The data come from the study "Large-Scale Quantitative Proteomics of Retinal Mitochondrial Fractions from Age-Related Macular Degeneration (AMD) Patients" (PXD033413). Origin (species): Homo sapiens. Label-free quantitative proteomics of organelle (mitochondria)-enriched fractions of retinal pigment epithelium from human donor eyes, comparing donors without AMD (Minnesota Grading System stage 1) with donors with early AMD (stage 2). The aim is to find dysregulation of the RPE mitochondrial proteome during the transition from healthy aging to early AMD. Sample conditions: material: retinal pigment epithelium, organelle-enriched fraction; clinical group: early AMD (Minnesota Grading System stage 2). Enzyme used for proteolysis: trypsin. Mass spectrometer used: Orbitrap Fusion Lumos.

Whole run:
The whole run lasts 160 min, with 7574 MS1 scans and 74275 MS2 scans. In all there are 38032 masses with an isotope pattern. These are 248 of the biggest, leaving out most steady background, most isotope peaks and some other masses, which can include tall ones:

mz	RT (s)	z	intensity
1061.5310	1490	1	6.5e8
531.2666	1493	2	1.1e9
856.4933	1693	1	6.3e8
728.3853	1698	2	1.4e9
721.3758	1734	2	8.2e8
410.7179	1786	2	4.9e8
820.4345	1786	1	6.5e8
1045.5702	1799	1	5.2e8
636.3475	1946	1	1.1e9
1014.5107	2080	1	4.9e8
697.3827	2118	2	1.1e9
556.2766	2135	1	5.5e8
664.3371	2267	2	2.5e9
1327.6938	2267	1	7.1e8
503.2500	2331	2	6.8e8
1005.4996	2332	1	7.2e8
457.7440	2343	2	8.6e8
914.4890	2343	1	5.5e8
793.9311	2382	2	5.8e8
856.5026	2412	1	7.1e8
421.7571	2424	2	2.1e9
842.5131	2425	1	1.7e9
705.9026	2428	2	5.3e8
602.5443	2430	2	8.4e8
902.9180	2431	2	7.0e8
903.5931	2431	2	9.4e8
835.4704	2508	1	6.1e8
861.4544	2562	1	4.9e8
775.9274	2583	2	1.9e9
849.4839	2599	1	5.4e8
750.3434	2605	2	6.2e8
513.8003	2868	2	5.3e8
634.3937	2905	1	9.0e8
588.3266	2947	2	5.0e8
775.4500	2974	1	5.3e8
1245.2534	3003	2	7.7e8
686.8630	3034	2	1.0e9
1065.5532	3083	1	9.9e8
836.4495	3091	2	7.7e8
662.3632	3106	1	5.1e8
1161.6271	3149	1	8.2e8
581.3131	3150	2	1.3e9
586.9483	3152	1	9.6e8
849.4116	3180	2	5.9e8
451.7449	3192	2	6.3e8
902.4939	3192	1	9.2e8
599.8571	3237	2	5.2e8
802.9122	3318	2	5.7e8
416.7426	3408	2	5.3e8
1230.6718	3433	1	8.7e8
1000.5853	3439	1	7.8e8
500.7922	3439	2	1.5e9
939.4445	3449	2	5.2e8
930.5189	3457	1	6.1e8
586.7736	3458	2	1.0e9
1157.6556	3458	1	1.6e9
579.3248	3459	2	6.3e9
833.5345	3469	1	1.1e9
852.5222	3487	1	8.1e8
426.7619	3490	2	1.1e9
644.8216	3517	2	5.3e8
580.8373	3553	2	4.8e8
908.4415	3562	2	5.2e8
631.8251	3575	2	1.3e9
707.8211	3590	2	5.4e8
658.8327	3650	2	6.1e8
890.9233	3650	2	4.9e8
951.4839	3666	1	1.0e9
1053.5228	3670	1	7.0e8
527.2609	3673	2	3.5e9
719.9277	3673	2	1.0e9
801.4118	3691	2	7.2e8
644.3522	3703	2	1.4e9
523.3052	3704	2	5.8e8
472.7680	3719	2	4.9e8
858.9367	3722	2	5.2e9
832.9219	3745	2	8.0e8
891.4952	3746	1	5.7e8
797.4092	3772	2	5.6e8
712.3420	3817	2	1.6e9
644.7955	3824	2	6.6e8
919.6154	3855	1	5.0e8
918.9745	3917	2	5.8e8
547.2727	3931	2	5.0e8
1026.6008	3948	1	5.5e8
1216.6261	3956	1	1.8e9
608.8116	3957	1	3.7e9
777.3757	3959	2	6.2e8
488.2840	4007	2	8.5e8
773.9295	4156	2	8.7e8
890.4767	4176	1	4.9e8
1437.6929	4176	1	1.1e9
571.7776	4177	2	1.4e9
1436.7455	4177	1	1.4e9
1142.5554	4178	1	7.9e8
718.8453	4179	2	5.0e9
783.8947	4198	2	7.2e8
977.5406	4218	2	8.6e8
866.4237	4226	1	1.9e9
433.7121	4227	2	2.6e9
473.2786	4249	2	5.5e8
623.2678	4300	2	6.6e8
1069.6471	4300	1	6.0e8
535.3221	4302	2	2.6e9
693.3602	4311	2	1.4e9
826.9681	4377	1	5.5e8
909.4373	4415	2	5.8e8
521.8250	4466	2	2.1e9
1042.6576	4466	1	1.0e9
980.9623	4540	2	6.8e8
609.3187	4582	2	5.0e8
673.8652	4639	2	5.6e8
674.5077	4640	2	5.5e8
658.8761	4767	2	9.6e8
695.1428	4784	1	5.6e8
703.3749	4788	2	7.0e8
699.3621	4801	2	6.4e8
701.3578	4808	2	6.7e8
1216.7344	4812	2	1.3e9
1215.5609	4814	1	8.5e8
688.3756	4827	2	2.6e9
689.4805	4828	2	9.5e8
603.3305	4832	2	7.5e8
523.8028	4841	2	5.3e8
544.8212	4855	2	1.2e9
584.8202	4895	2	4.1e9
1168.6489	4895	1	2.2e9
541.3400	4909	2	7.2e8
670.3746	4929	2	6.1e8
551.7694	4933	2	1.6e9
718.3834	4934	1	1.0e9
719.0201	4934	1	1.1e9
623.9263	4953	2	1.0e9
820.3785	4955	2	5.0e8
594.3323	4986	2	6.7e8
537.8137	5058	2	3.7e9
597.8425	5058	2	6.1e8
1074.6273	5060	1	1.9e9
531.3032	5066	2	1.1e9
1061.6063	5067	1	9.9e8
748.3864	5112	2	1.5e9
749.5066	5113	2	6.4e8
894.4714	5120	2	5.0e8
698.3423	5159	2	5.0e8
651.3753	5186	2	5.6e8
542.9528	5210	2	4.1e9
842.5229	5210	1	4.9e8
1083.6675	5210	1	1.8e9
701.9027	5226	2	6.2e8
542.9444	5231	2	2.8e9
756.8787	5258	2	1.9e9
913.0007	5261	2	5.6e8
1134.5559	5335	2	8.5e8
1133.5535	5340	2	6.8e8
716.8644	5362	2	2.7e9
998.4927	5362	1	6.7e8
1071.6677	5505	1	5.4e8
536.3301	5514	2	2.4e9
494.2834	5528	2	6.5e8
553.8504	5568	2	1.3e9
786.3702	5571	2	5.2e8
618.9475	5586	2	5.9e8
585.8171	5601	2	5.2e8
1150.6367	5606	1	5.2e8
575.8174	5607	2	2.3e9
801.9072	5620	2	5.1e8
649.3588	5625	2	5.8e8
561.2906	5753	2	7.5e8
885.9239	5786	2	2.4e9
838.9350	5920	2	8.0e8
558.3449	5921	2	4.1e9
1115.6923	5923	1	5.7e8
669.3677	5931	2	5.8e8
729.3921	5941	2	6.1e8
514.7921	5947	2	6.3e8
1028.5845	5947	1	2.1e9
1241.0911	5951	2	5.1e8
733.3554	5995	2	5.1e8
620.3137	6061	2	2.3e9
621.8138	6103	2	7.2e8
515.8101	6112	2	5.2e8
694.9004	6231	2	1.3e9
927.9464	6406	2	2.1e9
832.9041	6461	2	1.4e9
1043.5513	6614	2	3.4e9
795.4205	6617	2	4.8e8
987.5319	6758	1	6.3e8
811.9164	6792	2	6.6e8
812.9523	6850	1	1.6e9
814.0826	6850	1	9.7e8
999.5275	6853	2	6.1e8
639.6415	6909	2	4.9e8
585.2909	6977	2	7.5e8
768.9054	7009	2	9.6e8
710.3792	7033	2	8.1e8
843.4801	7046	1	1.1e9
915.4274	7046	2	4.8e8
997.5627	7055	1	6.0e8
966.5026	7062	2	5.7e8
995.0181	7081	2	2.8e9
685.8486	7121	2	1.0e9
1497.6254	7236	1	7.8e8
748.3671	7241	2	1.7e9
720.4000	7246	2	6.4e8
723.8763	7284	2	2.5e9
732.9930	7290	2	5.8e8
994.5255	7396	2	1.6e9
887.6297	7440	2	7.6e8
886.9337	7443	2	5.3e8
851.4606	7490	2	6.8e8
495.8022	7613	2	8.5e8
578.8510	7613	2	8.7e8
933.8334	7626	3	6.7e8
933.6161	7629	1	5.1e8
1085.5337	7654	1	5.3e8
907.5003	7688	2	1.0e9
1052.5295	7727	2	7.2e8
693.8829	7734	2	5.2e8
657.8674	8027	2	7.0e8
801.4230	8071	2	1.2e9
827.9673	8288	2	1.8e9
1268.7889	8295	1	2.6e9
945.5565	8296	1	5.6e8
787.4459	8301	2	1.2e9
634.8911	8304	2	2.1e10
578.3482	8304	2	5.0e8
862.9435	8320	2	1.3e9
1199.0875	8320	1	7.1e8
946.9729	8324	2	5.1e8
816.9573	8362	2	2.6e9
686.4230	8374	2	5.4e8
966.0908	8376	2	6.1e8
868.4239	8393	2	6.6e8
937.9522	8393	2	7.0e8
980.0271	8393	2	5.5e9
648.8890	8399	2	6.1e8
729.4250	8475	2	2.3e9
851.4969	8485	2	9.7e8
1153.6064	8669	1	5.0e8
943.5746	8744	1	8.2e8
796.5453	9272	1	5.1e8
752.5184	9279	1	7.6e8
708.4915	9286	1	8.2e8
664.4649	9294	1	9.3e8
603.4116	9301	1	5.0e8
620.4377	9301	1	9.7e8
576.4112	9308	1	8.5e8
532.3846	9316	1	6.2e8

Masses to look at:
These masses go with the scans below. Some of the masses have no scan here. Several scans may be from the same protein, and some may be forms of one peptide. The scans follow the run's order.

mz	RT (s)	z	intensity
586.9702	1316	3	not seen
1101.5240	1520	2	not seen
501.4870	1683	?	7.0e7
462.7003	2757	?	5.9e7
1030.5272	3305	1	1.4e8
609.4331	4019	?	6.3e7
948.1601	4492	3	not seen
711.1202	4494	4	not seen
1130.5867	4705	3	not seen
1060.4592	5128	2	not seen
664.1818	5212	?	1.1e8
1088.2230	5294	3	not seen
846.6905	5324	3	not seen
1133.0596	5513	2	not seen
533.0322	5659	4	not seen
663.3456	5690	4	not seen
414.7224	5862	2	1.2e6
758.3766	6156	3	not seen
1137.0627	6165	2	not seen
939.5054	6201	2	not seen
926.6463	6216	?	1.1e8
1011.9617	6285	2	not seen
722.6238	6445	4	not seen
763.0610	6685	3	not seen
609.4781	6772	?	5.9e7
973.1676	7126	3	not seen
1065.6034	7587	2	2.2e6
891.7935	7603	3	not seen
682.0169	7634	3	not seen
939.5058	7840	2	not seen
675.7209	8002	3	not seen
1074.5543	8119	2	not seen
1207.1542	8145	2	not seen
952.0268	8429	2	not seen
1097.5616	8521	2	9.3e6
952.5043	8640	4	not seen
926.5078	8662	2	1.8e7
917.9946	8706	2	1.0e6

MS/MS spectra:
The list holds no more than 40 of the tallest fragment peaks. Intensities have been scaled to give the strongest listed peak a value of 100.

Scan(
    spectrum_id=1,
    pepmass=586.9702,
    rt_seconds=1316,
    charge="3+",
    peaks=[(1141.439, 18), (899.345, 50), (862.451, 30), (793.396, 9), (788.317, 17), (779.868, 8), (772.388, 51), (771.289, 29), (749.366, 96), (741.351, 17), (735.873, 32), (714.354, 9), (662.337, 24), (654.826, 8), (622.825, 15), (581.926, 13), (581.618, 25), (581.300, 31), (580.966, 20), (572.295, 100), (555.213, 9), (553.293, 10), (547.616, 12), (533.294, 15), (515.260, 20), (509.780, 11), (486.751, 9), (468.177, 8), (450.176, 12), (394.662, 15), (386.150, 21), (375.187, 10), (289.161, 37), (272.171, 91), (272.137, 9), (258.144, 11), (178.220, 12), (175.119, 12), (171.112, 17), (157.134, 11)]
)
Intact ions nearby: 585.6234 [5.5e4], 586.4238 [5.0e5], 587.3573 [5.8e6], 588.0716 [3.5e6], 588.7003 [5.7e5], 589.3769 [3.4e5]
Rank 1: TPPRPQGQRPEPENR, highly likely, 90%
From: E3 ubiquitin-protein ligase RNF185 (RNF185, Q96GF1)
Assignments:
| m/z | ion |
|---|---|
| 772.388 | y13-NH3++ |
| 289.161 | y2 |
| 735.873 | b13++ |
| 581.300 | precursor-NH3+++ |
| 862.451 | b8 |
| 515.260 | y4 |
| 580.966 | precursor-H2O+++ |
| 171.112 | a2 |
| 741.351 | y6 |
| 622.825 | b11++ |
| 175.119 | y1 |
| 509.780 | b9++ |
| 272.137 | y2-NH3 |

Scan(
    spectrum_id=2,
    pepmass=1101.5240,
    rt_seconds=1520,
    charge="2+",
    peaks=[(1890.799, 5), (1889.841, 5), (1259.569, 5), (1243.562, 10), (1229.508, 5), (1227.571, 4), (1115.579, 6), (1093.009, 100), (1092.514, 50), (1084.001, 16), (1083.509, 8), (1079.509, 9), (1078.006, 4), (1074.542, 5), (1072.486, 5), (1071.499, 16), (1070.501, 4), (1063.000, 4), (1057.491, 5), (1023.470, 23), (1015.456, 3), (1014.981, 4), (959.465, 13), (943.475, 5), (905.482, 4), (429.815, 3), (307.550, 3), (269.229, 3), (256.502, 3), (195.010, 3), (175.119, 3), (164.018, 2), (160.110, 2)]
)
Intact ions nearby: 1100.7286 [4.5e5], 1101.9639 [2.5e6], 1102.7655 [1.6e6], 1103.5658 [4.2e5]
Rank 1: RRPYGSPEGQDTMTHNSLR, highly likely, 90%
From: Polypeptide N-acetylgalactosaminyltransferase 11 (GALNT11, Q8NCW6)
Assignments:
| m/z | ion |
|---|---|
| 1093.009 | precursor-NH3++ |
| 1092.514 | precursor-H2O++ |
| 1023.470 | y18++ |
| 959.465 | y8 |
| 1243.562 | b11 |
| 943.475 | b8 |
| 1057.491 | y9-NH3 |
| 1889.841 | y17 |
| 1259.569 | y11 |
| 1014.981 | y18-NH3++ |
| 175.119 | y1 |

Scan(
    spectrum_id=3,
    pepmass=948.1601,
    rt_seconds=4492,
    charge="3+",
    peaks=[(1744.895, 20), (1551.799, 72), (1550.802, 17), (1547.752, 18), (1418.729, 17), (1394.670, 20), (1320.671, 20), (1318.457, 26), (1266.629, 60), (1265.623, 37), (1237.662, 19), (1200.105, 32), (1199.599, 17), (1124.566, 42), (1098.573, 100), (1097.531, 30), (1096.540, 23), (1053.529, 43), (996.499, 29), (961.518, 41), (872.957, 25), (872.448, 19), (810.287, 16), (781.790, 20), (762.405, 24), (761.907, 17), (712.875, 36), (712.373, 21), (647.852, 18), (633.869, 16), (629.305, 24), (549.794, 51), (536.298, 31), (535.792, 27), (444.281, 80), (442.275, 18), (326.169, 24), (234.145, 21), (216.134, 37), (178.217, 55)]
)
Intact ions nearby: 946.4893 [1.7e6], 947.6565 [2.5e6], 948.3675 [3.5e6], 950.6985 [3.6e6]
Rank 1: LLGHREPSAHPVEVFSFDLHEPLSK as its M+1 isotope, highly likely, 90%
From: Endosomal/lysosomal proton channel TMEM175 (TMEM175, Q9BSA9)
Assignments:
| m/z | ion |
|---|---|
| 1098.573 | b10 |
| 444.281 | y4 |
| 549.794 | b10++ |
| 961.518 | b9 |
| 216.134 | y2-H2O |
| 712.875 | b13++ isotope |
| 1200.105 | b21++ isotope |
| 872.957 | y15++ isotope |
| 326.169 | int PVE |
| 762.405 | b14++ isotope |
| 712.373 | b13++ |
| 234.145 | y2 |
| 872.448 | y15++ |
| 1547.752 | y13 |
| 647.852 | b12++ |
| 761.907 | b14++ |
| 1199.599 | b21++ |
| 1418.729 | y12 |

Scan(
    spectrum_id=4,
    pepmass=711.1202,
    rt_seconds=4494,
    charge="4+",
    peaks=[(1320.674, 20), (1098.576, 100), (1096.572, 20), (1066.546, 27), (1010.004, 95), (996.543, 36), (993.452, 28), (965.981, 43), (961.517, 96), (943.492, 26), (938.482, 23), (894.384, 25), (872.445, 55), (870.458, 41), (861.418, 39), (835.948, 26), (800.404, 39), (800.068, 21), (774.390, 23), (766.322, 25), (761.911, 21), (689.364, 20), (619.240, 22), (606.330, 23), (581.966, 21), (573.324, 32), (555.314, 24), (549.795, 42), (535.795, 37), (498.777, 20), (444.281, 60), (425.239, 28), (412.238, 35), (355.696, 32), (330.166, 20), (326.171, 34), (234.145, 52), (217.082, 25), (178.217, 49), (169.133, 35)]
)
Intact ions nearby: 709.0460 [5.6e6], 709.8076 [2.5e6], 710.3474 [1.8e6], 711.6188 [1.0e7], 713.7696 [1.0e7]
Rank 1: LLGHREPSAHPVEVFSFDLHEPLSK, highly likely, 90%
From: Endosomal/lysosomal proton channel TMEM175 (TMEM175, Q9BSA9)
Assignments:
| m/z | ion |
|---|---|
| 1098.576 | b10 |
| 961.517 | b9 |
| 1010.004 | b18++ |
| 444.281 | y4 |
| 872.445 | y15++ |
| 234.145 | y2 |
| 549.795 | b10++ |
| 870.458 | b16-NH3++ |
| 800.404 | b21+++ isotope |
| 412.238 | y7++ |
| 326.171 | int PVE |
| 355.696 | y6++ |
| 573.324 | y5 |
| 425.239 | int PVEV |
| 1066.546 | b19++ |
| 555.314 | y5-H2O |
| 938.482 | y8 |
| 774.390 | y13++ |
| 581.966 | y15+++ |
| 761.911 | b14++ |
| 800.068 | b21+++ |
| 689.364 | b6-NH3 |

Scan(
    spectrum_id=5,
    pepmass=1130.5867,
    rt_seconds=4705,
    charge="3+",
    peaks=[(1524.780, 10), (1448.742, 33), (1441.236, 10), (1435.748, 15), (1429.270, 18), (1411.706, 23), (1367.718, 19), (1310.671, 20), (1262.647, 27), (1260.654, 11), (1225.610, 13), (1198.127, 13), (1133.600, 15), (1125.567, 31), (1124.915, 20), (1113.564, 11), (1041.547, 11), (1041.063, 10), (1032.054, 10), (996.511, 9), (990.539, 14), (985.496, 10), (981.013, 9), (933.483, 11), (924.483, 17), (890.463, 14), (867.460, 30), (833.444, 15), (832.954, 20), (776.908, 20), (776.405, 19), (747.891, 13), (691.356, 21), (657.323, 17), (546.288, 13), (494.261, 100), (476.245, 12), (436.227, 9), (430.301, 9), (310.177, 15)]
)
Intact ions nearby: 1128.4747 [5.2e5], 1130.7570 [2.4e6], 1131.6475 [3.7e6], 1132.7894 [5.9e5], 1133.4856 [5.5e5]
Rank 1: KFEEPRPGFHGVLGINSITGKEEPLYPSYK, highly likely, 90%
From: Anoctamin-10 (ANO10, Q9NW15)
Assignments:
| m/z | ion |
|---|---|
| 494.261 | y4 |
| 1448.742 | b26++ |
| 1125.567 | y9 |
| 867.460 | y7 |
| 1411.706 | y12 |
| 691.356 | b12++ |
| 776.908 | b14++ isotope |
| 832.954 | b15++ |
| 1124.915 | precursor-NH3+++ |
| 1310.671 | y11 |
| 776.405 | b14++ |
| 924.483 | b17-H2O++ |
| 657.323 | y5 |
| 310.177 | y2 |
| 1225.610 | b10 |
| 747.891 | b13++ |
| 476.245 | y4-H2O |
| 933.483 | b17++ |
| 1524.780 | y13 |
| 1032.054 | b19-NH3++ |
| 996.511 | y8 |
| 981.013 | b18-H2O++ |

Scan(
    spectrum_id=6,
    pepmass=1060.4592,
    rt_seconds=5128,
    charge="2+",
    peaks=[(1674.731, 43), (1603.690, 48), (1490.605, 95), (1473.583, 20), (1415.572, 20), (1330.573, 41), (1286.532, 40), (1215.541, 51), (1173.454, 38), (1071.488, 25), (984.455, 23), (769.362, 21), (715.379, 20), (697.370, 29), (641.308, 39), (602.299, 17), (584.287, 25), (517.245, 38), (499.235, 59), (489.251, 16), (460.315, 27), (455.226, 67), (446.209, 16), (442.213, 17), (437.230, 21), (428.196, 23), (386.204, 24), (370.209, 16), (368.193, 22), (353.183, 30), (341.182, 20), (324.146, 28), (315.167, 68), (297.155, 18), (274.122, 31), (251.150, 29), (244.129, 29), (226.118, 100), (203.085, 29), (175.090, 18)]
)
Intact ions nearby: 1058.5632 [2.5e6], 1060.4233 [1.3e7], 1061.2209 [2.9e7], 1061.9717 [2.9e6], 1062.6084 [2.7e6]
Rank 1: GSVAMAIC(+57.02)DGSSSQQWHLEG, almost certain, 99%
From: Polypeptide N-acetylgalactosaminyltransferase 11 (GALNT11, Q8NCW6)
Assignments:
| m/z | ion |
|---|---|
| 226.118 | b3-H2O |
| 1490.605 | y13 |
| 315.167 | b4 |
| 455.226 | y4 |
| 499.235 | b6-H2O |
| 1215.541 | y11 |
| 1603.690 | y14 |
| 1674.731 | y15 |
| 1330.573 | y12 |
| 641.308 | y5 |
| 517.245 | b6 |
| 274.122 | int IC(+57.02) |
| 251.150 | int HL |
| 244.129 | b3 |
| 203.085 | int AM |
| 324.146 | int WH |
| 1071.488 | y9 |
| 428.196 | b5-H2O |
| 984.455 | y8 |
| 769.362 | y6 |
| 437.230 | int WHL |
| 1473.583 | y13-NH3 |
| 175.090 | int AM-CO |
| 297.155 | b4-H2O |
| 446.209 | b5 |
| 489.251 | a6 |

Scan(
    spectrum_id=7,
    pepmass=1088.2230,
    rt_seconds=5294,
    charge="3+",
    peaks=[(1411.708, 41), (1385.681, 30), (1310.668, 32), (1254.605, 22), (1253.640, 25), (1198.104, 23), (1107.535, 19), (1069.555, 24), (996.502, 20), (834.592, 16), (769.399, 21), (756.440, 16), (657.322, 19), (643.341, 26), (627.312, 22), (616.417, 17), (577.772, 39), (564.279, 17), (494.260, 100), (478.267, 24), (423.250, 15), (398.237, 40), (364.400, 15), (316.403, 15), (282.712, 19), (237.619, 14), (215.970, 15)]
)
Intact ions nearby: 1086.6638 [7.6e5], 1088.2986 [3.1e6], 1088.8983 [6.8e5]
Rank 1: FEEPRPGFHGVLGINSITGKEEPLYPSYK as its M+1 isotope, highly likely, 90%
From: Anoctamin-10 (ANO10, Q9NW15)
Assignments:
| m/z | ion |
|---|---|
| 494.260 | y4 |
| 1411.708 | y12 |
| 398.237 | int LGIN |
| 577.772 | b10++ |
| 1310.668 | y11 |
| 1253.640 | y10 |
| 1198.104 | b22++ |
| 627.312 | b11++ |
| 996.502 | y8 |
| 1107.535 | y9-H2O |
| 657.322 | y5 |

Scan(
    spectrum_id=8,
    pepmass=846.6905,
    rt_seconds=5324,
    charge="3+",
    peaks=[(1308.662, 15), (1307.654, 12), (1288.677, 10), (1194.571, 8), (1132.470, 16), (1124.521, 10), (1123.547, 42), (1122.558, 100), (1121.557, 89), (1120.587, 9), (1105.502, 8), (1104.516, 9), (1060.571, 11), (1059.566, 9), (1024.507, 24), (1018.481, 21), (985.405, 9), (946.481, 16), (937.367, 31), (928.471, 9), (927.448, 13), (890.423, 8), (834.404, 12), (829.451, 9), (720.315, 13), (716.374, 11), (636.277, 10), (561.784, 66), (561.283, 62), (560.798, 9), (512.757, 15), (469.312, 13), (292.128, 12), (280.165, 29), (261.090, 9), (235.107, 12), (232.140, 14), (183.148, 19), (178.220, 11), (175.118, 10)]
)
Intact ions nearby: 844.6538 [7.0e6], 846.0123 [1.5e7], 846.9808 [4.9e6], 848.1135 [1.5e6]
Rank 1: SYQAEHGPDFPWSVGEDMSADGR, highly likely, 90%
From: Phosphatidylserine lipase ABHD16A (ABHD16A, O95870)
Assignments:
| m/z | ion |
|---|---|
| 937.367 | y9 |
| 1132.470 | b10 |
| 232.140 | y2 |
| 636.277 | y6 |
| 175.118 | y1 |
| 985.405 | b9 |

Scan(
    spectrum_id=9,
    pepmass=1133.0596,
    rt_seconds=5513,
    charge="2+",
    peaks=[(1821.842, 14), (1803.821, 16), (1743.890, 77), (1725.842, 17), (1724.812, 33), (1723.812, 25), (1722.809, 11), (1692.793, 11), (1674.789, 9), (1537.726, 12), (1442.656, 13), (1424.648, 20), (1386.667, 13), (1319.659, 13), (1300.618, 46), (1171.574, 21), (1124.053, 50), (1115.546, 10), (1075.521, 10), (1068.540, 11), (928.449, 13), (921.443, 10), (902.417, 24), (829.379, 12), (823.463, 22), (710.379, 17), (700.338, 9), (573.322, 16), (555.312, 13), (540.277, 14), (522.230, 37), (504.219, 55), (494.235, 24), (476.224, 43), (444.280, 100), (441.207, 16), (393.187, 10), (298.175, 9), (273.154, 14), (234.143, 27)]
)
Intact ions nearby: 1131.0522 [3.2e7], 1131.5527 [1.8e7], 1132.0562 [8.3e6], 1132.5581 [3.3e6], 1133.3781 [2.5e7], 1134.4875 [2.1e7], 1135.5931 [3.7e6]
Relative to scan 4, the neutral mass is about 576.35 Da lighter. Shared peaks include scan 4's y2, y4 and y5. Moved by the same mass: that scan's b10 to 522.230 (b5 here).
Rank 1: EPSAHPVEVFSFDLHEPLSK, highly likely, 90%
From: Endosomal/lysosomal proton channel TMEM175 (TMEM175, Q9BSA9)
Assignments:
| m/z | ion |
|---|---|
| 444.280 | y4 |
| 1743.890 | y15 |
| 504.219 | b5-H2O |
| 1124.053 | precursor-H2O++ |
| 522.230 | b5 |
| 234.143 | y2 |
| 494.235 | a5 |
| 902.417 | b16-H2O++ |
| 823.463 | y7 |
| 1424.648 | b13-H2O |
| 710.379 | y6 |
| 573.322 | y5 |
| 1803.821 | b16-H2O |
| 1821.842 | b16 |
| 1319.659 | y11 |
| 1442.656 | b13 |
| 928.449 | b9-H2O |
| 555.312 | y5-H2O |
| 1537.726 | b14-H2O |
| 829.379 | b8-H2O |
| 1692.793 | b15 |
| 1068.540 | y19++ |
| 393.187 | int PSAH |
| 1075.521 | b10-H2O |
| 700.338 | b7-H2O |
| 298.175 | int PLS |
| 1674.789 | b15-H2O |

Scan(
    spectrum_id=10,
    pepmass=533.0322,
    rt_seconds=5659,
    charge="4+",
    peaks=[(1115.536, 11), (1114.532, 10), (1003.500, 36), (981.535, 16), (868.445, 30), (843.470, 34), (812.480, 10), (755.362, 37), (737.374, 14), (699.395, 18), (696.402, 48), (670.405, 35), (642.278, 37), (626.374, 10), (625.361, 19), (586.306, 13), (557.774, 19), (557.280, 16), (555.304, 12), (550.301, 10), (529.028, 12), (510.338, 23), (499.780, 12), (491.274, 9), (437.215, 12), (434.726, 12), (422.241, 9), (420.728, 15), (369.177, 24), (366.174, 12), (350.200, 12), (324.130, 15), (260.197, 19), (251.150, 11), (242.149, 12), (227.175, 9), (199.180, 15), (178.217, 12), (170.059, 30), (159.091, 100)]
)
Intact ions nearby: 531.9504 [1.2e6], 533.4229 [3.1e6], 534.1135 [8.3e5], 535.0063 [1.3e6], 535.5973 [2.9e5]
Rank 1: WPTHHLLIQC(+57.02)FADHILK, highly likely, 90%
From: Ferrochelatase, mitochondrial (FECH, P22830)
Assignments:
| m/z | ion |
|---|---|
| 159.091 | imm. W |
| 696.402 | y6 |
| 1003.500 | y8 |
| 843.470 | y7 |
| 510.338 | y4 |
| 557.774 | y9-NH3++ |
| 625.361 | y5 |
| 260.197 | y2 |
| 699.395 | int PTHHLL |
| 557.280 | y9-H2O++ |
| 199.180 | int LL-CO |
| 324.130 | int ADH |
| 586.306 | int PTHHL |
| 499.780 | b8++ |
| 366.174 | int DHI |
| 437.215 | int ADHI |
| 242.149 | int IQ |
| 1115.536 | y9-NH3 isotope |
| 251.150 | int HL |
| 1114.532 | y9-NH3 |
| 422.241 | y7++ |
| 227.175 | int LL |

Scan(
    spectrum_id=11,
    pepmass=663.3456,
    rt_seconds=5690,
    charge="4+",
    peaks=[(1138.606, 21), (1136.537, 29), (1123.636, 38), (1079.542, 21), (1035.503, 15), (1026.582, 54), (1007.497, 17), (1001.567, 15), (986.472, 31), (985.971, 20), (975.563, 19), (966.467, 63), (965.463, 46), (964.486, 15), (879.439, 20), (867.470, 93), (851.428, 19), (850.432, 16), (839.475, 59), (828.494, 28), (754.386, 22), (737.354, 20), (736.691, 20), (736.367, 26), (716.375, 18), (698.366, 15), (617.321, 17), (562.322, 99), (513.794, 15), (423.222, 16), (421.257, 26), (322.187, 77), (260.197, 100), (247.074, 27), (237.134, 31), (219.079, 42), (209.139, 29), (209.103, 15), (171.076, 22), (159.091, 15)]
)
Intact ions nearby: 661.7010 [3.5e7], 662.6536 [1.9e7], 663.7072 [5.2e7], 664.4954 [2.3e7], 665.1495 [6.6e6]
Rank 1: LAHVWLDEYKEQYFSLRPDLK, highly likely, 90%
From: Polypeptide N-acetylgalactosaminyltransferase 11 (GALNT11, Q8NCW6)
Assignments:
| m/z | ion |
|---|---|
| 260.197 | y2 |
| 322.187 | b3 |
| 828.494 | y7 |
| 421.257 | b4 |
| 975.563 | y8 |
| 617.321 | y19++++ |
| 159.091 | imm. W |
| 964.486 | b8 |
| 698.366 | y11++ |
Likely also present: VEGRPGASLPPLDLQALEK [z=3] - b8 754.386, b9 867.470, y9 1026.582, y10 1123.636

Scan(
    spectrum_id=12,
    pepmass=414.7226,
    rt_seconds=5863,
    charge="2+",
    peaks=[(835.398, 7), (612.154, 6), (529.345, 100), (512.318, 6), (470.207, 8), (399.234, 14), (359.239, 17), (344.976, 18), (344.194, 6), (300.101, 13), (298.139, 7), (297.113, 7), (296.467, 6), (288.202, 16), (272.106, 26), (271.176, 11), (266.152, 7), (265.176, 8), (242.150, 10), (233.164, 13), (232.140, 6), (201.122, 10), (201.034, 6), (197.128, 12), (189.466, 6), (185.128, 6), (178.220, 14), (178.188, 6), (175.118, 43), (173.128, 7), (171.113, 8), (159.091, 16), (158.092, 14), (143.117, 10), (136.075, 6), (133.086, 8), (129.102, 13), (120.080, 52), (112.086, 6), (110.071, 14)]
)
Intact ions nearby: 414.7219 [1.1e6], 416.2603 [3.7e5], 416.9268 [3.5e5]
Rank 1: C(+39.99)GVLGALR, more likely than not, 75%
From: Protein THEM6 (THEM6, Q8WUY1), if the peptide is right
Assignments:
| m/z | ion |
|---|---|
| 529.345 | y5 |
| 175.118 | y1 |
| 272.106 | a3 |
| 359.239 | y3 |
| 288.202 | y2 |
| 158.092 | y1-NH3 |
| 399.234 | y4-NH3 |
| 300.101 | b3 |
| 271.176 | y2-NH3 |
| 242.150 | int LGA |
| 143.117 | int LG-CO |
| 265.176 | y5++ |
| 470.207 | b5 |
| 171.113 | int LG |
| 512.318 | y5-NH3 |
| 185.128 | int AL |
| 201.034 | b2 |
| 112.086 | imm. R-NH3 |

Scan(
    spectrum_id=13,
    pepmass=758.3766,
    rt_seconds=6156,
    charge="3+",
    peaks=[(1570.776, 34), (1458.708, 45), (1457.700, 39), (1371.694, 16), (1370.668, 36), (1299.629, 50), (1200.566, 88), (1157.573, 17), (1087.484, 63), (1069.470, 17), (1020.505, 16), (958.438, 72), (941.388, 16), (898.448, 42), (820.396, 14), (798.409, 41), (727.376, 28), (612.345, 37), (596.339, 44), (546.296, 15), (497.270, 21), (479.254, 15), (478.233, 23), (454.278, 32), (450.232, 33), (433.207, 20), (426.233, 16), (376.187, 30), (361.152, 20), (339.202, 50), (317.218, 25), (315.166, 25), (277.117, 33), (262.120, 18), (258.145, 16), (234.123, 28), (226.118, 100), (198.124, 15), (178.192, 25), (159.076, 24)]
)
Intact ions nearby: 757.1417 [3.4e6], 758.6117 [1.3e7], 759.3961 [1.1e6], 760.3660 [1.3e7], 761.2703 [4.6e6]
Rank 1: TGVGYPQLSAVIEC(+57.02)ADSAHGLK, almost certain, 99%
From: GMP reductase 1 (GMPR, P36959)
Assignments:
| m/z | ion |
|---|---|
| 226.118 | int PQ |
| 1200.566 | y11 |
| 958.438 | y9 |
| 1087.484 | y10 |
| 1299.629 | y12 |
| 339.202 | int PQL |
| 1458.708 | b14-NH3 |
| 596.339 | int PQLSAV |
| 898.448 | y17++ |
| 798.409 | y8 |
| 1457.700 | y14 |
| 612.345 | y6 |
| 1370.668 | y13 |
| 1570.776 | y15 |
| 450.232 | a5 |
| 454.278 | y4 |
| 727.376 | y7 |
| 315.166 | b4 |
| 317.218 | y3 |
| 159.076 | b2 |
| 478.233 | b5 |
| 497.270 | int PQLSA |
| 1069.470 | y10-H2O |
| 258.145 | b3 |
| 426.233 | int PQLS |
| 198.124 | int PQ-CO |

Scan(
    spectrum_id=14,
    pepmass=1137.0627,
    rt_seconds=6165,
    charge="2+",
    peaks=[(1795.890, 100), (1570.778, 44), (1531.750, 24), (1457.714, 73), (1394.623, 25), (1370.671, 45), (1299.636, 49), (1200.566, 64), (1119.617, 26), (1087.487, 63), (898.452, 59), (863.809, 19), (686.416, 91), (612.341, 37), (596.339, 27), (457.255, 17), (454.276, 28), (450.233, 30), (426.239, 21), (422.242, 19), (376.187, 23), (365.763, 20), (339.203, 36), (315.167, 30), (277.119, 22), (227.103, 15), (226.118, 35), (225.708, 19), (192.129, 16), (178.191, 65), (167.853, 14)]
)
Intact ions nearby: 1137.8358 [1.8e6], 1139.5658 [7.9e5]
The same neutral mass as scan 13, at another charge and at about the same time. Shared peaks include that scan's y6, y10, y11, y12, y13, y14, y15 and y17++.
Rank 1: TGVGYPQLSAVIEC(+57.02)ADSAHGLK, highly likely, 90%
From: GMP reductase 1 (GMPR, P36959)
Assignments:
| m/z | ion |
|---|---|
| 1795.890 | y17 |
| 1457.714 | y14 |
| 1200.566 | y11 |
| 1087.487 | y10 |
| 898.452 | y17++ |
| 1299.636 | y12 |
| 1370.671 | y13 |
| 1570.778 | y15 |
| 612.341 | y6 |
| 339.203 | int PQL |
| 226.118 | int PQ |
| 315.167 | b4 |
| 454.276 | y4 |
| 596.339 | int PQLSAV |

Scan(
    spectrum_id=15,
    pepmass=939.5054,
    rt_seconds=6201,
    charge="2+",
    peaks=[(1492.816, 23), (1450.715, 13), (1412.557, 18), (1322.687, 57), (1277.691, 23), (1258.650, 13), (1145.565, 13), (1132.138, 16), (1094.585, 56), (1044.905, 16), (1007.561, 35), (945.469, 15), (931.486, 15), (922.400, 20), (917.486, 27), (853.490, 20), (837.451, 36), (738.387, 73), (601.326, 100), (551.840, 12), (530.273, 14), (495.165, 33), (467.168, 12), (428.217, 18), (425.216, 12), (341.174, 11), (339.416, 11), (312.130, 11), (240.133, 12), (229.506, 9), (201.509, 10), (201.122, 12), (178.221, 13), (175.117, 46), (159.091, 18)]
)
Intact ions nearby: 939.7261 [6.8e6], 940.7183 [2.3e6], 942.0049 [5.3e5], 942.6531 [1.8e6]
Rank 1: AGLGSGLS(+27.99)LSGLVHPELSR, about even, 40%
From: Very long-chain specific acyl-CoA dehydrogenase, mitochondrial (ACADVL, P49748), if the peptide is right
Assignments:
| m/z | ion |
|---|---|
| 601.326 | y5 |
| 738.387 | y6 |
| 1322.687 | y12 |
| 1094.585 | y10 |
| 175.117 | y1 |
| 837.451 | y7 |
| 1007.561 | y9 |
| 1277.691 | b14 |
| 1492.816 | y14 |
| 425.216 | b6-H2O |
| 201.122 | int LS |

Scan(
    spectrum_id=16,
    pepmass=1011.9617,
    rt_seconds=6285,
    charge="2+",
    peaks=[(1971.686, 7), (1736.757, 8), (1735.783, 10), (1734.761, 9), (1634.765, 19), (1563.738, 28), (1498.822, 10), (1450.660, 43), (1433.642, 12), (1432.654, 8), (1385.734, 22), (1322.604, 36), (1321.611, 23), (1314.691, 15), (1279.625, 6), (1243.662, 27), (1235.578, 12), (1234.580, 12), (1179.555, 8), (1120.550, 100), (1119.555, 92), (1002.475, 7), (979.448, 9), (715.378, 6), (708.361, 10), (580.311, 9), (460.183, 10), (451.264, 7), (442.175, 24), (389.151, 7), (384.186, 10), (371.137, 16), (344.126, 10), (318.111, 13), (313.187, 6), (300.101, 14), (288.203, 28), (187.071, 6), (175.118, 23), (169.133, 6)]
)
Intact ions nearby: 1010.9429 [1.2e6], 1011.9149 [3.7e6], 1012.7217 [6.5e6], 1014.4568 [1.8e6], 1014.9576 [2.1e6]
Rank 1: EGMAALQ(+0.98)SDPWQQELYR, more likely than not, 65% / EGMAALQSDPWQ(+0.98)QELYR, less likely, 25%
The fragments leave the site open.
From: Very long-chain specific acyl-CoA dehydrogenase, mitochondrial (ACADVL, P49748)
Assignments under the best match:
| m/z | ion |
|---|---|
| 1120.550 | y8 isotope |
| 1119.555 | y8 |
| 1450.660 | y11 |
| 1322.604 | y10 isotope |
| 1563.738 | y12 |
| 442.175 | b5-H2O |
| 1321.611 | y10 |
| 175.118 | y1 |
| 1634.765 | y13 |
| 371.137 | b4-H2O |
| 300.101 | b3-H2O |
| 318.111 | b3 |
| 1433.642 | y11-NH3 |
| 1235.578 | y9 isotope |
| 1234.580 | y9 |
| 460.183 | b5 |
| 708.361 | y5 |
| 580.311 | y4 |
| 1432.654 | y11-H2O |
| 451.264 | y3 |
| 389.151 | b4 |
| 187.071 | b2 |

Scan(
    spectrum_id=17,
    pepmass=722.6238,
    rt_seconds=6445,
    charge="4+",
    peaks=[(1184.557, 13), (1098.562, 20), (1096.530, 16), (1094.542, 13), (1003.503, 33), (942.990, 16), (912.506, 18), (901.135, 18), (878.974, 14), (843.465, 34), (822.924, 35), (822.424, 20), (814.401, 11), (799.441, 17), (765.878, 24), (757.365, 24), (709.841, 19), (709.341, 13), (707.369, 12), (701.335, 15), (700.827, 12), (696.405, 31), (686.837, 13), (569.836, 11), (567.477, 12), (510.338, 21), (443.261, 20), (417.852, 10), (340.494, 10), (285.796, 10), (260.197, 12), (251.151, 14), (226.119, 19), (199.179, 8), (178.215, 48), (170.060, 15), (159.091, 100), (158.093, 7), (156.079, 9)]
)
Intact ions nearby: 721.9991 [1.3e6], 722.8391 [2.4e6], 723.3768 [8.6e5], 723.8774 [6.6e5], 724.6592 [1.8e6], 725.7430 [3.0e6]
Compared with scan 10, this peptide measures about 758.37 Da heavier. The peaks in common include scan 10's y2, y4, y6, y7 and y8. Shifted by that mass, divided by the ion's charge: that scan's b8++ to 878.974 (b14++ here).
Rank 1: WSTIDRWPTHHLLIQC(+57.02)FADHILK, highly likely, 90%
From: Ferrochelatase, mitochondrial (FECH, P22830)
Assignments:
| m/z | ion |
|---|---|
| 159.091 | imm. W |
| 822.924 | b13++ isotope |
| 843.465 | y7 |
| 1003.503 | y8 |
| 696.405 | y6 |
| 757.365 | b12-NH3++ |
| 765.878 | b12++ |
| 510.338 | y4 |
| 822.424 | b13++ |
| 709.841 | b11++ isotope |
| 901.135 | y22+++ |
| 1096.530 | b17++ |
| 942.990 | b15++ |
| 701.335 | b11-NH3++ isotope |
| 878.974 | b14++ |
| 251.151 | int HL |
| 709.341 | b11++ |
| 260.197 | y2 |
| 700.827 | b11-NH3++ |

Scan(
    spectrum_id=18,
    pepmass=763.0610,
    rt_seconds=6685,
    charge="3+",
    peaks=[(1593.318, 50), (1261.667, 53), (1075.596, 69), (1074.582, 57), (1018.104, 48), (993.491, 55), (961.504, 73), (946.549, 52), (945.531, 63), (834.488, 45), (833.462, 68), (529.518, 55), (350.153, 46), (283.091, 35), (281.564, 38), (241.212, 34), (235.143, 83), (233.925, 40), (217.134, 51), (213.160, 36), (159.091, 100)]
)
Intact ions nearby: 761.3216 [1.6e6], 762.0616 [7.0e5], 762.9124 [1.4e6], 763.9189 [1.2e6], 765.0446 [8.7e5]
Rank 1: none found

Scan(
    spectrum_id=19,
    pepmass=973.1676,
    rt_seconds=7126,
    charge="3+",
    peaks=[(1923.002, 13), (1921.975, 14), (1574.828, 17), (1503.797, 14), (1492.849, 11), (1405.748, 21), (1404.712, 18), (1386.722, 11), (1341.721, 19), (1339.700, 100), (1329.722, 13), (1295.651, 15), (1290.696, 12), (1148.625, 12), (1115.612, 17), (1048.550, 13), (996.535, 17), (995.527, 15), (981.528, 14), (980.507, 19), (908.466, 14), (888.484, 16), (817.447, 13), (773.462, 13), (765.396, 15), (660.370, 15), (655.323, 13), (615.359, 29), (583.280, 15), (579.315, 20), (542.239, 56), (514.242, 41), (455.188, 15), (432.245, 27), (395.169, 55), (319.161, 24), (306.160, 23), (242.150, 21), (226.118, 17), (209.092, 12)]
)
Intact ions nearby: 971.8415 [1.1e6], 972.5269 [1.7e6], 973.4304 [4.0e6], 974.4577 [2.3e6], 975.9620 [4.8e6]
Rank 1: DKSGAYLFLPDGNAKPYVYTTPPFVR as its M+1 isotope, about even, 60%
From: Alpha-mannosidase 2 (MAN2A1, Q16706), if the peptide is right
Assignments:
| m/z | ion |
|---|---|
| 1339.700 | y11 |
| 615.359 | y5 |
| 980.507 | y8 |
| 996.535 | b9 isotope |
| 226.118 | b2-H2O |
| 455.188 | int PDGNA |
| 995.527 | b9 |
| 583.280 | int PDGNAK |
| 1921.975 | y17 |
| 817.447 | y7 |

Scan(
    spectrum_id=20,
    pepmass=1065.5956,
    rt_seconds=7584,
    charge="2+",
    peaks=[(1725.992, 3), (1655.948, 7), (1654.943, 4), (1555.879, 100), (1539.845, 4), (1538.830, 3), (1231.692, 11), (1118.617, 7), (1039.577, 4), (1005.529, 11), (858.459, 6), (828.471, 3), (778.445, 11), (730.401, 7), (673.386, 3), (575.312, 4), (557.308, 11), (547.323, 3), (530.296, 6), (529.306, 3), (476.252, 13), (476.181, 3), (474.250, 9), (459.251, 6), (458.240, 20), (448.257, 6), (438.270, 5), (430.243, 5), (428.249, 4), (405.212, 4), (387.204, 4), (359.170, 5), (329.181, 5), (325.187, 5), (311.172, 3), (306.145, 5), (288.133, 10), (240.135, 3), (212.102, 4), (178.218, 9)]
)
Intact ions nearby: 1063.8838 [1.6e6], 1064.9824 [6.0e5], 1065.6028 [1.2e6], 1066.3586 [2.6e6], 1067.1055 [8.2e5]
Rank 1: FGTVAVPNILLFQGAKPMAR, almost certain, 99%
From: Thioredoxin domain-containing protein 15 (TXNDC15, Q96J42)
Assignments:
| m/z | ion |
|---|---|
| 1555.879 | y14 |
| 458.240 | b5-H2O |
| 476.252 | b5 |
| 1005.529 | y9 |
| 778.445 | y14++ |
| 557.308 | b6-H2O |
| 1231.692 | y11 |
| 288.133 | b3-H2O |
| 474.250 | y4 |
| 1118.617 | y10 |
| 1655.948 | y15 isotope |
| 730.401 | y7 |
| 448.257 | a5 |
| 858.459 | y8 |
| 329.181 | int GTVA |
| 306.145 | b3 |
| 325.187 | int PNI |
| 438.270 | int PNIL |
| 1539.845 | y14-NH3 isotope |
| 387.204 | b4-H2O |
| 212.102 | int PN |
| 1654.943 | y15 |
| 405.212 | b4 |
| 575.312 | b6 |
| 673.386 | y6 |
| 547.323 | a6 |
| 1538.830 | y14-NH3 |
| 1725.992 | y16 |
| 311.172 | int VPN |

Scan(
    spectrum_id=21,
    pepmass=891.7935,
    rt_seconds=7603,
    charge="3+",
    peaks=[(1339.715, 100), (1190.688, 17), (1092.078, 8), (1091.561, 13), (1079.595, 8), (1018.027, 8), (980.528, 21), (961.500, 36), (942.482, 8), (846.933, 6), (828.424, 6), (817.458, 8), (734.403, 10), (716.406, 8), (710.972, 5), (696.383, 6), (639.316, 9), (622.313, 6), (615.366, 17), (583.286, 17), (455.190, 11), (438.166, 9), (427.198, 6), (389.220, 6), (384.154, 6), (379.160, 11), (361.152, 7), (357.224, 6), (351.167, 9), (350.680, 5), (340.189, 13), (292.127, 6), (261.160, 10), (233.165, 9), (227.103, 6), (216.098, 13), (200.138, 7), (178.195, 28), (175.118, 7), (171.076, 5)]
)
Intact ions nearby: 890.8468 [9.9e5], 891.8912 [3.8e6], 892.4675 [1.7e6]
Rank 1: SGAYLFLPDGNAKPYVYTTPPFVR, almost certain, 99%
From: Alpha-mannosidase 2 (MAN2A1, Q16706)
Assignments:
| m/z | ion |
|---|---|
| 1339.715 | y11 |
| 961.500 | y17++ |
| 980.528 | y8 |
| 615.366 | y5 |
| 583.286 | int PDGNAK |
| 216.098 | b3 |
| 1091.561 | y19++ |
| 379.160 | b4 |
| 455.190 | int PDGNA |
| 734.403 | y12++ |
| 261.160 | int LF |
| 639.316 | b6 |
| 351.167 | a4 |
| 233.165 | int LF-CO |
| 716.406 | y6 |
| 1079.595 | y9 |
| 817.458 | y7 |
| 1018.027 | y18++ |
| 175.118 | y1 |
| 361.152 | b4-H2O |
| 200.138 | int AK |
| 389.220 | int KPY |
| 384.154 | int PDGN |
| 846.933 | y15-NH3++ |

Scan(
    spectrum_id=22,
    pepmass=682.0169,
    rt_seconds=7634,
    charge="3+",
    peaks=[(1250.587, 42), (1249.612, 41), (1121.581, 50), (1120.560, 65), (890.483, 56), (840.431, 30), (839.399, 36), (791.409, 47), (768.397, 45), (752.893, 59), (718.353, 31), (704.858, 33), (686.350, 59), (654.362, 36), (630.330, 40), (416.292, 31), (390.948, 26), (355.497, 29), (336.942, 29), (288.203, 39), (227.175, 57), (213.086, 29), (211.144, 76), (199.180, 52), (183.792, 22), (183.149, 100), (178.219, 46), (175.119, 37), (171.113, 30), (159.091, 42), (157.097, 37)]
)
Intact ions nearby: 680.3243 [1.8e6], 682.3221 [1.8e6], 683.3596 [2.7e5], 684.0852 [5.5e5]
Rank 1: GVPLLEWETEVEMDKLR, almost certain, 99%
From: H(+)/Cl(-) exchange transporter 6 (CLCN6, P51797)
Assignments:
| m/z | ion |
|---|---|
| 1120.560 | y9 |
| 890.483 | y7 |
| 791.409 | y6 |
| 768.397 | int PLLEWE |
| 159.091 | imm. W |
| 1249.612 | y10 |
| 288.203 | y2 |
| 175.119 | y1 |
| 157.097 | b2 |
| 839.399 | y13++ |
| 718.353 | y11++ |
| 416.292 | y3 |

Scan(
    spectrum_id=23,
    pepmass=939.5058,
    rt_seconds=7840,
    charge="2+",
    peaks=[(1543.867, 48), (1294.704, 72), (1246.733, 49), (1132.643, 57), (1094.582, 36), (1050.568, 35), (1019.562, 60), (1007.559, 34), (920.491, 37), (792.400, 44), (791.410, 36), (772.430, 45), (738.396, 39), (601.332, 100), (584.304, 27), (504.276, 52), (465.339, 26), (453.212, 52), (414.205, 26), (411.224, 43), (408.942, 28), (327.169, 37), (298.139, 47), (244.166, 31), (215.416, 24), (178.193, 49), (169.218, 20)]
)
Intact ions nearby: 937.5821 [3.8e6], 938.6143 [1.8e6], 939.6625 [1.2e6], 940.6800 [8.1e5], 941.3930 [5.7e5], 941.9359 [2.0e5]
Rank 1: (+27.99)-AGLGSGLSLSGLVHPELSR, less likely, 30% / AGLGS(+27.99)GLSLSGLVHPELSR, less likely, 5%
The fragments leave the site open.
From: Very long-chain specific acyl-CoA dehydrogenase, mitochondrial (ACADVL, P49748), if the peptide is right
Assignments under the best match:
| m/z | ion |
|---|---|
| 601.332 | y5 |
| 1294.704 | y12 |
| 453.212 | b6-H2O |
| 504.276 | y4 |
| 738.396 | y6 |
| 327.169 | b4 |
| 1094.582 | y10 |
| 1007.559 | y9 |
| 584.304 | b7 |
| 414.205 | b5 |

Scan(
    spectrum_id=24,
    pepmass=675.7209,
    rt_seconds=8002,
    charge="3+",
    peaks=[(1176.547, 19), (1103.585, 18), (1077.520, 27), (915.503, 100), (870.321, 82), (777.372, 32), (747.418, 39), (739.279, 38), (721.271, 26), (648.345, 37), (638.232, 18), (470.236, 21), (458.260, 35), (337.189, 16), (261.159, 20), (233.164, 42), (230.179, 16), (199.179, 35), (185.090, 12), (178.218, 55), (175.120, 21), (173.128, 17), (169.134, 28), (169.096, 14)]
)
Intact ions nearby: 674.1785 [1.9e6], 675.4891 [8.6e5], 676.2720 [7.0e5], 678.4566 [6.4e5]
Rank 1: LIIGQNGILSTPAVSC(+57.02)IIR, highly likely, 90%
From: Phosphoglucomutase-like protein 5 (PGM5, Q15124)
Assignments:
| m/z | ion |
|---|---|
| 915.503 | y8 |
| 747.418 | y6 |
| 648.345 | y5 |
| 199.179 | a2 |
| 458.260 | y8++ |
| 175.120 | y1 |
| 1103.585 | y10 |

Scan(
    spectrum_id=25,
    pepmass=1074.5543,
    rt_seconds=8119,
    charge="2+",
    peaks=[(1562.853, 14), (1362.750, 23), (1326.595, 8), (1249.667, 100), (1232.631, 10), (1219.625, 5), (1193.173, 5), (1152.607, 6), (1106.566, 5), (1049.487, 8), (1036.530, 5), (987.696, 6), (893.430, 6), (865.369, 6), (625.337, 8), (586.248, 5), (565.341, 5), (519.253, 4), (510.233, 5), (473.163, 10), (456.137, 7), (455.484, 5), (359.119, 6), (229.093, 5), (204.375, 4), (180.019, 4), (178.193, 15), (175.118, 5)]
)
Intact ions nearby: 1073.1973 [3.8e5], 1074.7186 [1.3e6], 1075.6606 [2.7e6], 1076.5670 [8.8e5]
Rank 1: NNEDISIIPPLFTVSVD(-18.01)HR, less likely, 25% / NNEDISIIPPLFT(-18.01)VSVDHR, less likely, 10% / NNEDISIIPPLFTVS(-18.01)VDHR, less likely, 5%
The fragments leave the site open.
From: Translocon-associated protein subunit delta (SSR4, P51571), if the peptide is right
Assignments under the best match:
| m/z | ion |
|---|---|
| 1249.667 | y11 |
| 1362.750 | y12 |
| 1562.853 | y14 |
| 473.163 | b4 |
| 1232.631 | y11-NH3 |
| 625.337 | y11++ |
| 456.137 | b4-NH3 |
| 359.119 | int NED |
| 1152.607 | y10 |
| 586.248 | b5 |
| 229.093 | b2 |
| 175.118 | y1 |

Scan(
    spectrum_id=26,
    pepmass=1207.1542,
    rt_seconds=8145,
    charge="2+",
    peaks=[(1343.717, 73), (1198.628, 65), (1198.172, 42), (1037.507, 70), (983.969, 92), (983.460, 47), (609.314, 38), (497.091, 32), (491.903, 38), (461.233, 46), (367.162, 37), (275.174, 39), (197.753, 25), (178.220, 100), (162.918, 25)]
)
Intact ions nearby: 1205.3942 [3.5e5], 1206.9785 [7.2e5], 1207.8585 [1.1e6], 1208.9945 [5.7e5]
Rank 1: ELSGLGSALKNPFGNAGLLLGEAGK, about even, 60%
From: Very long-chain specific acyl-CoA dehydrogenase, mitochondrial (ACADVL, P49748), if the peptide is right
Assignments:
| m/z | ion |
|---|---|
| 1343.717 | y14 |
| 1198.628 | precursor-NH3++ |
| 461.233 | y5 |
| 1198.172 | precursor-H2O++ |
| 275.174 | y3 |

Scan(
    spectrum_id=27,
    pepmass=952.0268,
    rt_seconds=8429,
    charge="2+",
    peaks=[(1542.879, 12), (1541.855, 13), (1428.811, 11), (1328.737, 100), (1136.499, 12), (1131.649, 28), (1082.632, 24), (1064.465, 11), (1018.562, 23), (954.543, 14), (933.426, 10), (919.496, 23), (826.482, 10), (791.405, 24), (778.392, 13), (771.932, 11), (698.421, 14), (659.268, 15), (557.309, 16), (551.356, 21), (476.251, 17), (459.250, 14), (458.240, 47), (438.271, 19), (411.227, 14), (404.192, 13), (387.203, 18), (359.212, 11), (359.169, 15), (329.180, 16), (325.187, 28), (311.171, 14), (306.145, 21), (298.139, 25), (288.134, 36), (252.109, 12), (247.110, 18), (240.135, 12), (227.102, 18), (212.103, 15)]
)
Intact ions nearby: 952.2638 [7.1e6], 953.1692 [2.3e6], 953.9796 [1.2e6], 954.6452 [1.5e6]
Relative to scan 20, the neutral mass is about 227.14 Da lighter. Recurring here: that scan's b3 and b5. Shifted by that mass: scan 20's y4 to 247.110 (y2 here), y9 to 778.392 (y7 here), y14 to 1328.737 (y12 here).
Rank 1: FGTVAVPNILLFQGAKPM, highly likely, 90%
From: Thioredoxin domain-containing protein 15 (TXNDC15, Q96J42)
Assignments:
| m/z | ion |
|---|---|
| 1328.737 | y12 |
| 458.240 | b5-H2O |
| 288.134 | b3-H2O |
| 325.187 | int PNI |
| 551.356 | int PNILL |
| 306.145 | b3 |
| 438.271 | int PNIL |
| 387.203 | b4-H2O |
| 247.110 | y2 |
| 476.251 | b5 |
| 329.180 | int GTVA |
| 557.309 | b6-H2O |
| 698.421 | int PNILLF |
| 311.171 | int VPN |
| 404.192 | int FQGA |
| 778.392 | y7 |

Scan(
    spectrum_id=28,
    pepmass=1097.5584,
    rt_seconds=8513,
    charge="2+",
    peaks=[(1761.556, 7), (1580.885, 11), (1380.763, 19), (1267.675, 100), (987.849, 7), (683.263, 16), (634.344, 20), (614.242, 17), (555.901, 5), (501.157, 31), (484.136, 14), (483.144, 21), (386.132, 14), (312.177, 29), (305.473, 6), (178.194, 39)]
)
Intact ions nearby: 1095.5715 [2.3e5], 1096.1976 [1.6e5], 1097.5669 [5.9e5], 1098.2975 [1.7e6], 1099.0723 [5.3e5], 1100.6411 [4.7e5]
Rank 1: (+27.99)-NNEDISIIPPLFTVSVDHR, less likely, 35%
From: Translocon-associated protein subunit delta (SSR4, P51571), if the peptide is right
Assignments:
| m/z | ion |
|---|---|
| 1267.675 | y11 |
| 501.157 | b4 |
| 312.177 | y2 |
| 483.144 | b4-H2O |
| 634.344 | y11++ |
| 1380.763 | y12 |
| 614.242 | b5 |
| 683.263 | b6-H2O |
| 386.132 | b3 |
| 484.136 | b4-NH3 |
| 1580.885 | y14 |

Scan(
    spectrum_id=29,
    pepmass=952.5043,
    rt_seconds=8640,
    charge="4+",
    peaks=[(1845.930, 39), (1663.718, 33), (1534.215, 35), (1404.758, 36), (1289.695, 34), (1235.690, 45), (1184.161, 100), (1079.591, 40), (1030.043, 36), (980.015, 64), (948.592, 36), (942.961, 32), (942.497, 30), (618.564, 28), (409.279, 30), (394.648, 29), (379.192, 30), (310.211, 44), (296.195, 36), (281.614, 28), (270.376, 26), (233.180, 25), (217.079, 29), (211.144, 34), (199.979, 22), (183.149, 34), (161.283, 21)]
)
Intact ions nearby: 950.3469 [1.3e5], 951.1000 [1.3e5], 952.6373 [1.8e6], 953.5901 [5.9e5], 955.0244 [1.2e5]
Rank 1: VTLSALDTSESSFTPLVVIELAQDVKEETKEWLK as its M+1 isotope, about even, 60%
From: Anoctamin-10 (ANO10, Q9NW15), if the peptide is right
Assignments:
| m/z | ion |
|---|---|
| 1184.161 | y20++ |
| 980.015 | y16++ |
| 310.211 | int PLV |
| 1845.930 | y15 |
| 1404.758 | y11 |
| 296.195 | b3-H2O |
| 1289.695 | y10 |
| 409.279 | int PLVV |

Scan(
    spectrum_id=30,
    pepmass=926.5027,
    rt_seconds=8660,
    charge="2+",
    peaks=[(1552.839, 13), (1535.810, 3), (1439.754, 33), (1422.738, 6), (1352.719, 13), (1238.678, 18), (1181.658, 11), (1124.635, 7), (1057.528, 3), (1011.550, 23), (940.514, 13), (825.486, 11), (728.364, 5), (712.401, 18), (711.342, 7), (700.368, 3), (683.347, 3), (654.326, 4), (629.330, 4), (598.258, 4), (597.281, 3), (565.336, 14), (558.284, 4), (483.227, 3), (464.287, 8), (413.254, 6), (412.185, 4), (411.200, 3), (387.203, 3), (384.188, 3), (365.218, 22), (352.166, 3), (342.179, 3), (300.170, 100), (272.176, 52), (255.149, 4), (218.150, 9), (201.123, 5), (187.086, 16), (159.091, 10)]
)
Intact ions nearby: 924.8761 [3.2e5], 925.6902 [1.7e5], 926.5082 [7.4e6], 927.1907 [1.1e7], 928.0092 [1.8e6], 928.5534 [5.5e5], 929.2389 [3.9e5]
Rank 1: LWISNGGLADIFTVFAK, almost certain, 99%
From: Very long-chain specific acyl-CoA dehydrogenase, mitochondrial (ACADVL, P49748)
Assignments:
| m/z | ion |
|---|---|
| 300.170 | b2 |
| 272.176 | a2 |
| 1439.754 | y14 |
| 1011.550 | y9 |
| 365.218 | y3 |
| 1238.678 | y12 |
| 712.401 | y6 |
| 565.336 | y5 |
| 940.514 | y8 |
| 1552.839 | y15 |
| 1352.719 | y13 |
| 825.486 | y7 |
| 1181.658 | y11 |
| 159.091 | imm. W |
| 218.150 | y2 |
| 464.287 | y4 |
| 711.342 | b7-NH3 |
| 1124.635 | y10 |
| 413.254 | b3 |
| 1422.738 | y14-NH3 |
| 201.123 | y2-NH3 |
| 654.326 | b6-NH3 |
| 387.203 | int WIS |
| 1535.810 | y15-NH3 |
| 342.179 | int NGGL |

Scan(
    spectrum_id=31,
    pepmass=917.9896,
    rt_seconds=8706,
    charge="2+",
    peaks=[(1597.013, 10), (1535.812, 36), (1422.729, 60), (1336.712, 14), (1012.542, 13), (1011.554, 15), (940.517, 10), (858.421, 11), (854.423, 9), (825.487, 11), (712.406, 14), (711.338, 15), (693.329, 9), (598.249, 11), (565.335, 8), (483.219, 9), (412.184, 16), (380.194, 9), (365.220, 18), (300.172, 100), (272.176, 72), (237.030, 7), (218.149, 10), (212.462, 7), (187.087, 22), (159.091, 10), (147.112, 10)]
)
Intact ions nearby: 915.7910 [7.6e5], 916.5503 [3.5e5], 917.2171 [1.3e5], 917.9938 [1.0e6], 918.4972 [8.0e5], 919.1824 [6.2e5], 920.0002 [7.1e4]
Compared with scan 30, the neutral mass is about 17.03 Da lighter. Shared peaks include that scan's b2, y2, y3, y5, y6, y7, y8 and y9. Moved by the same mass: that scan's y14 to 1422.729, y15 to 1535.812.
Rank 1: LWISN(-17.03)GGLADIFTVFAK, more likely than not, 70%
From: Very long-chain specific acyl-CoA dehydrogenase, mitochondrial (ACADVL, P49748), if the peptide is right
Assignments:
| m/z | ion |
|---|---|
| 300.172 | b2 |
| 272.176 | a2 |
| 1422.729 | y14 |
| 1535.812 | y15 |
| 365.220 | y3 |
| 1011.554 | y9 |
| 711.338 | b7 |
| 712.406 | y6 |
| 825.487 | y7 |
| 147.112 | y1 |
| 218.149 | y2 |
| 159.091 | imm. W |
| 940.517 | y8 |
| 693.329 | b7-H2O |
| 565.335 | y5 |

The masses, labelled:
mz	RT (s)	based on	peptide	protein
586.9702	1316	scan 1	TPPRPQGQRPEPENR	RNF185
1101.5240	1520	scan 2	RRPYGSPEGQDTMTHNSLR	GALNT11
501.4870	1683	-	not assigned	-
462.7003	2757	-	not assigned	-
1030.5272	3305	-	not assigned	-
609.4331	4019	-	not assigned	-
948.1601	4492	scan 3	LLGHREPSAHPVEVFSFDLHEPLSK as its M+1 isotope	TMEM175
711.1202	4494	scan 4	LLGHREPSAHPVEVFSFDLHEPLSK	TMEM175
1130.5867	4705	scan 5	KFEEPRPGFHGVLGINSITGKEEPLYPSYK	ANO10
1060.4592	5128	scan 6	GSVAMAIC(+57.02)DGSSSQQWHLEG	GALNT11
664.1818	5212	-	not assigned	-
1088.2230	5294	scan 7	FEEPRPGFHGVLGINSITGKEEPLYPSYK as its M+1 isotope	ANO10
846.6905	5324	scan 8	SYQAEHGPDFPWSVGEDMSADGR	ABHD16A
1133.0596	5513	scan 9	EPSAHPVEVFSFDLHEPLSK	TMEM175
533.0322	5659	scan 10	WPTHHLLIQC(+57.02)FADHILK	FECH
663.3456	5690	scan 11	LAHVWLDEYKEQYFSLRPDLK	GALNT11
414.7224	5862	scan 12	C(+39.99)GVLGALR (uncertain)	THEM6, if the peptide is right
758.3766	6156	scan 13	TGVGYPQLSAVIEC(+57.02)ADSAHGLK	GMPR
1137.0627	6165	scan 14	TGVGYPQLSAVIEC(+57.02)ADSAHGLK	GMPR
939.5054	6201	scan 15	AGLGSGLS(+27.99)LSGLVHPELSR (only a guess)	ACADVL, if the peptide is right
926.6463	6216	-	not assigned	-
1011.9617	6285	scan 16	EGMAALQ(+0.98)SDPWQQELYR (site uncertain)	ACADVL
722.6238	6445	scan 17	WSTIDRWPTHHLLIQC(+57.02)FADHILK	FECH
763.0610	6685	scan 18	not assigned	-
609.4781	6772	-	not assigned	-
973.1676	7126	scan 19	DKSGAYLFLPDGNAKPYVYTTPPFVR as its M+1 isotope (uncertain)	MAN2A1, if the peptide is right
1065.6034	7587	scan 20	FGTVAVPNILLFQGAKPMAR	TXNDC15
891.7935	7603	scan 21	SGAYLFLPDGNAKPYVYTTPPFVR	MAN2A1
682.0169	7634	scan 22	GVPLLEWETEVEMDKLR	CLCN6
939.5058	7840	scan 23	(+27.99)-AGLGSGLSLSGLVHPELSR (only a guess)	ACADVL, if the peptide is right
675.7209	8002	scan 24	LIIGQNGILSTPAVSC(+57.02)IIR	PGM5
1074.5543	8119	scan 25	NNEDISIIPPLFTVSVD(-18.01)HR (only a guess)	SSR4, if the peptide is right
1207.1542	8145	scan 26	ELSGLGSALKNPFGNAGLLLGEAGK (uncertain)	ACADVL, if the peptide is right
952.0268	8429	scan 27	FGTVAVPNILLFQGAKPM	TXNDC15
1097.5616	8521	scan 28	(+27.99)-NNEDISIIPPLFTVSVDHR (only a guess)	SSR4, if the peptide is right
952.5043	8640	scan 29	VTLSALDTSESSFTPLVVIELAQDVKEETKEWLK as its M+1 isotope (uncertain)	ANO10, if the peptide is right
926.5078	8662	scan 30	LWISNGGLADIFTVFAK	ACADVL
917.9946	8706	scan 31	LWISN(-17.03)GGLADIFTVFAK (uncertain)	ACADVL, if the peptide is right

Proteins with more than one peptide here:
- Scans 2, 6 and 11: 3 peptides of Polypeptide N-acetylgalactosaminyltransferase 11 (GALNT11, Q8NCW6). These scans cover residues 383-422 and 589-608 of its 608 residues.
- Scans 3, 4 and 9: 2 peptides of Endosomal/lysosomal proton channel TMEM175 (TMEM175, Q9BSA9). These scans cover residues 234-258 of its 504 residues.
- Scans 5 and 7: 2 peptides of Anoctamin-10 (ANO10, Q9NW15). These scans cover residues 280-309 of its 660 residues. Scan 29 may belong here too.
- Scans 10 and 17: 2 peptides of Ferrochelatase, mitochondrial (FECH, P22830). These scans cover residues 221-243 of its 423 residues.
- Scans 16 and 30: 2 peptides of Very long-chain specific acyl-CoA dehydrogenase, mitochondrial (ACADVL, P49748). These scans cover residues 248-264 and 616-632 of its 655 residues. Scans 15, 23, 26 and 31 may belong here too.
- Scans 20 and 27: 2 peptides of Thioredoxin domain-containing protein 15 (TXNDC15, Q96J42). These scans cover residues 257-276 of its 360 residues.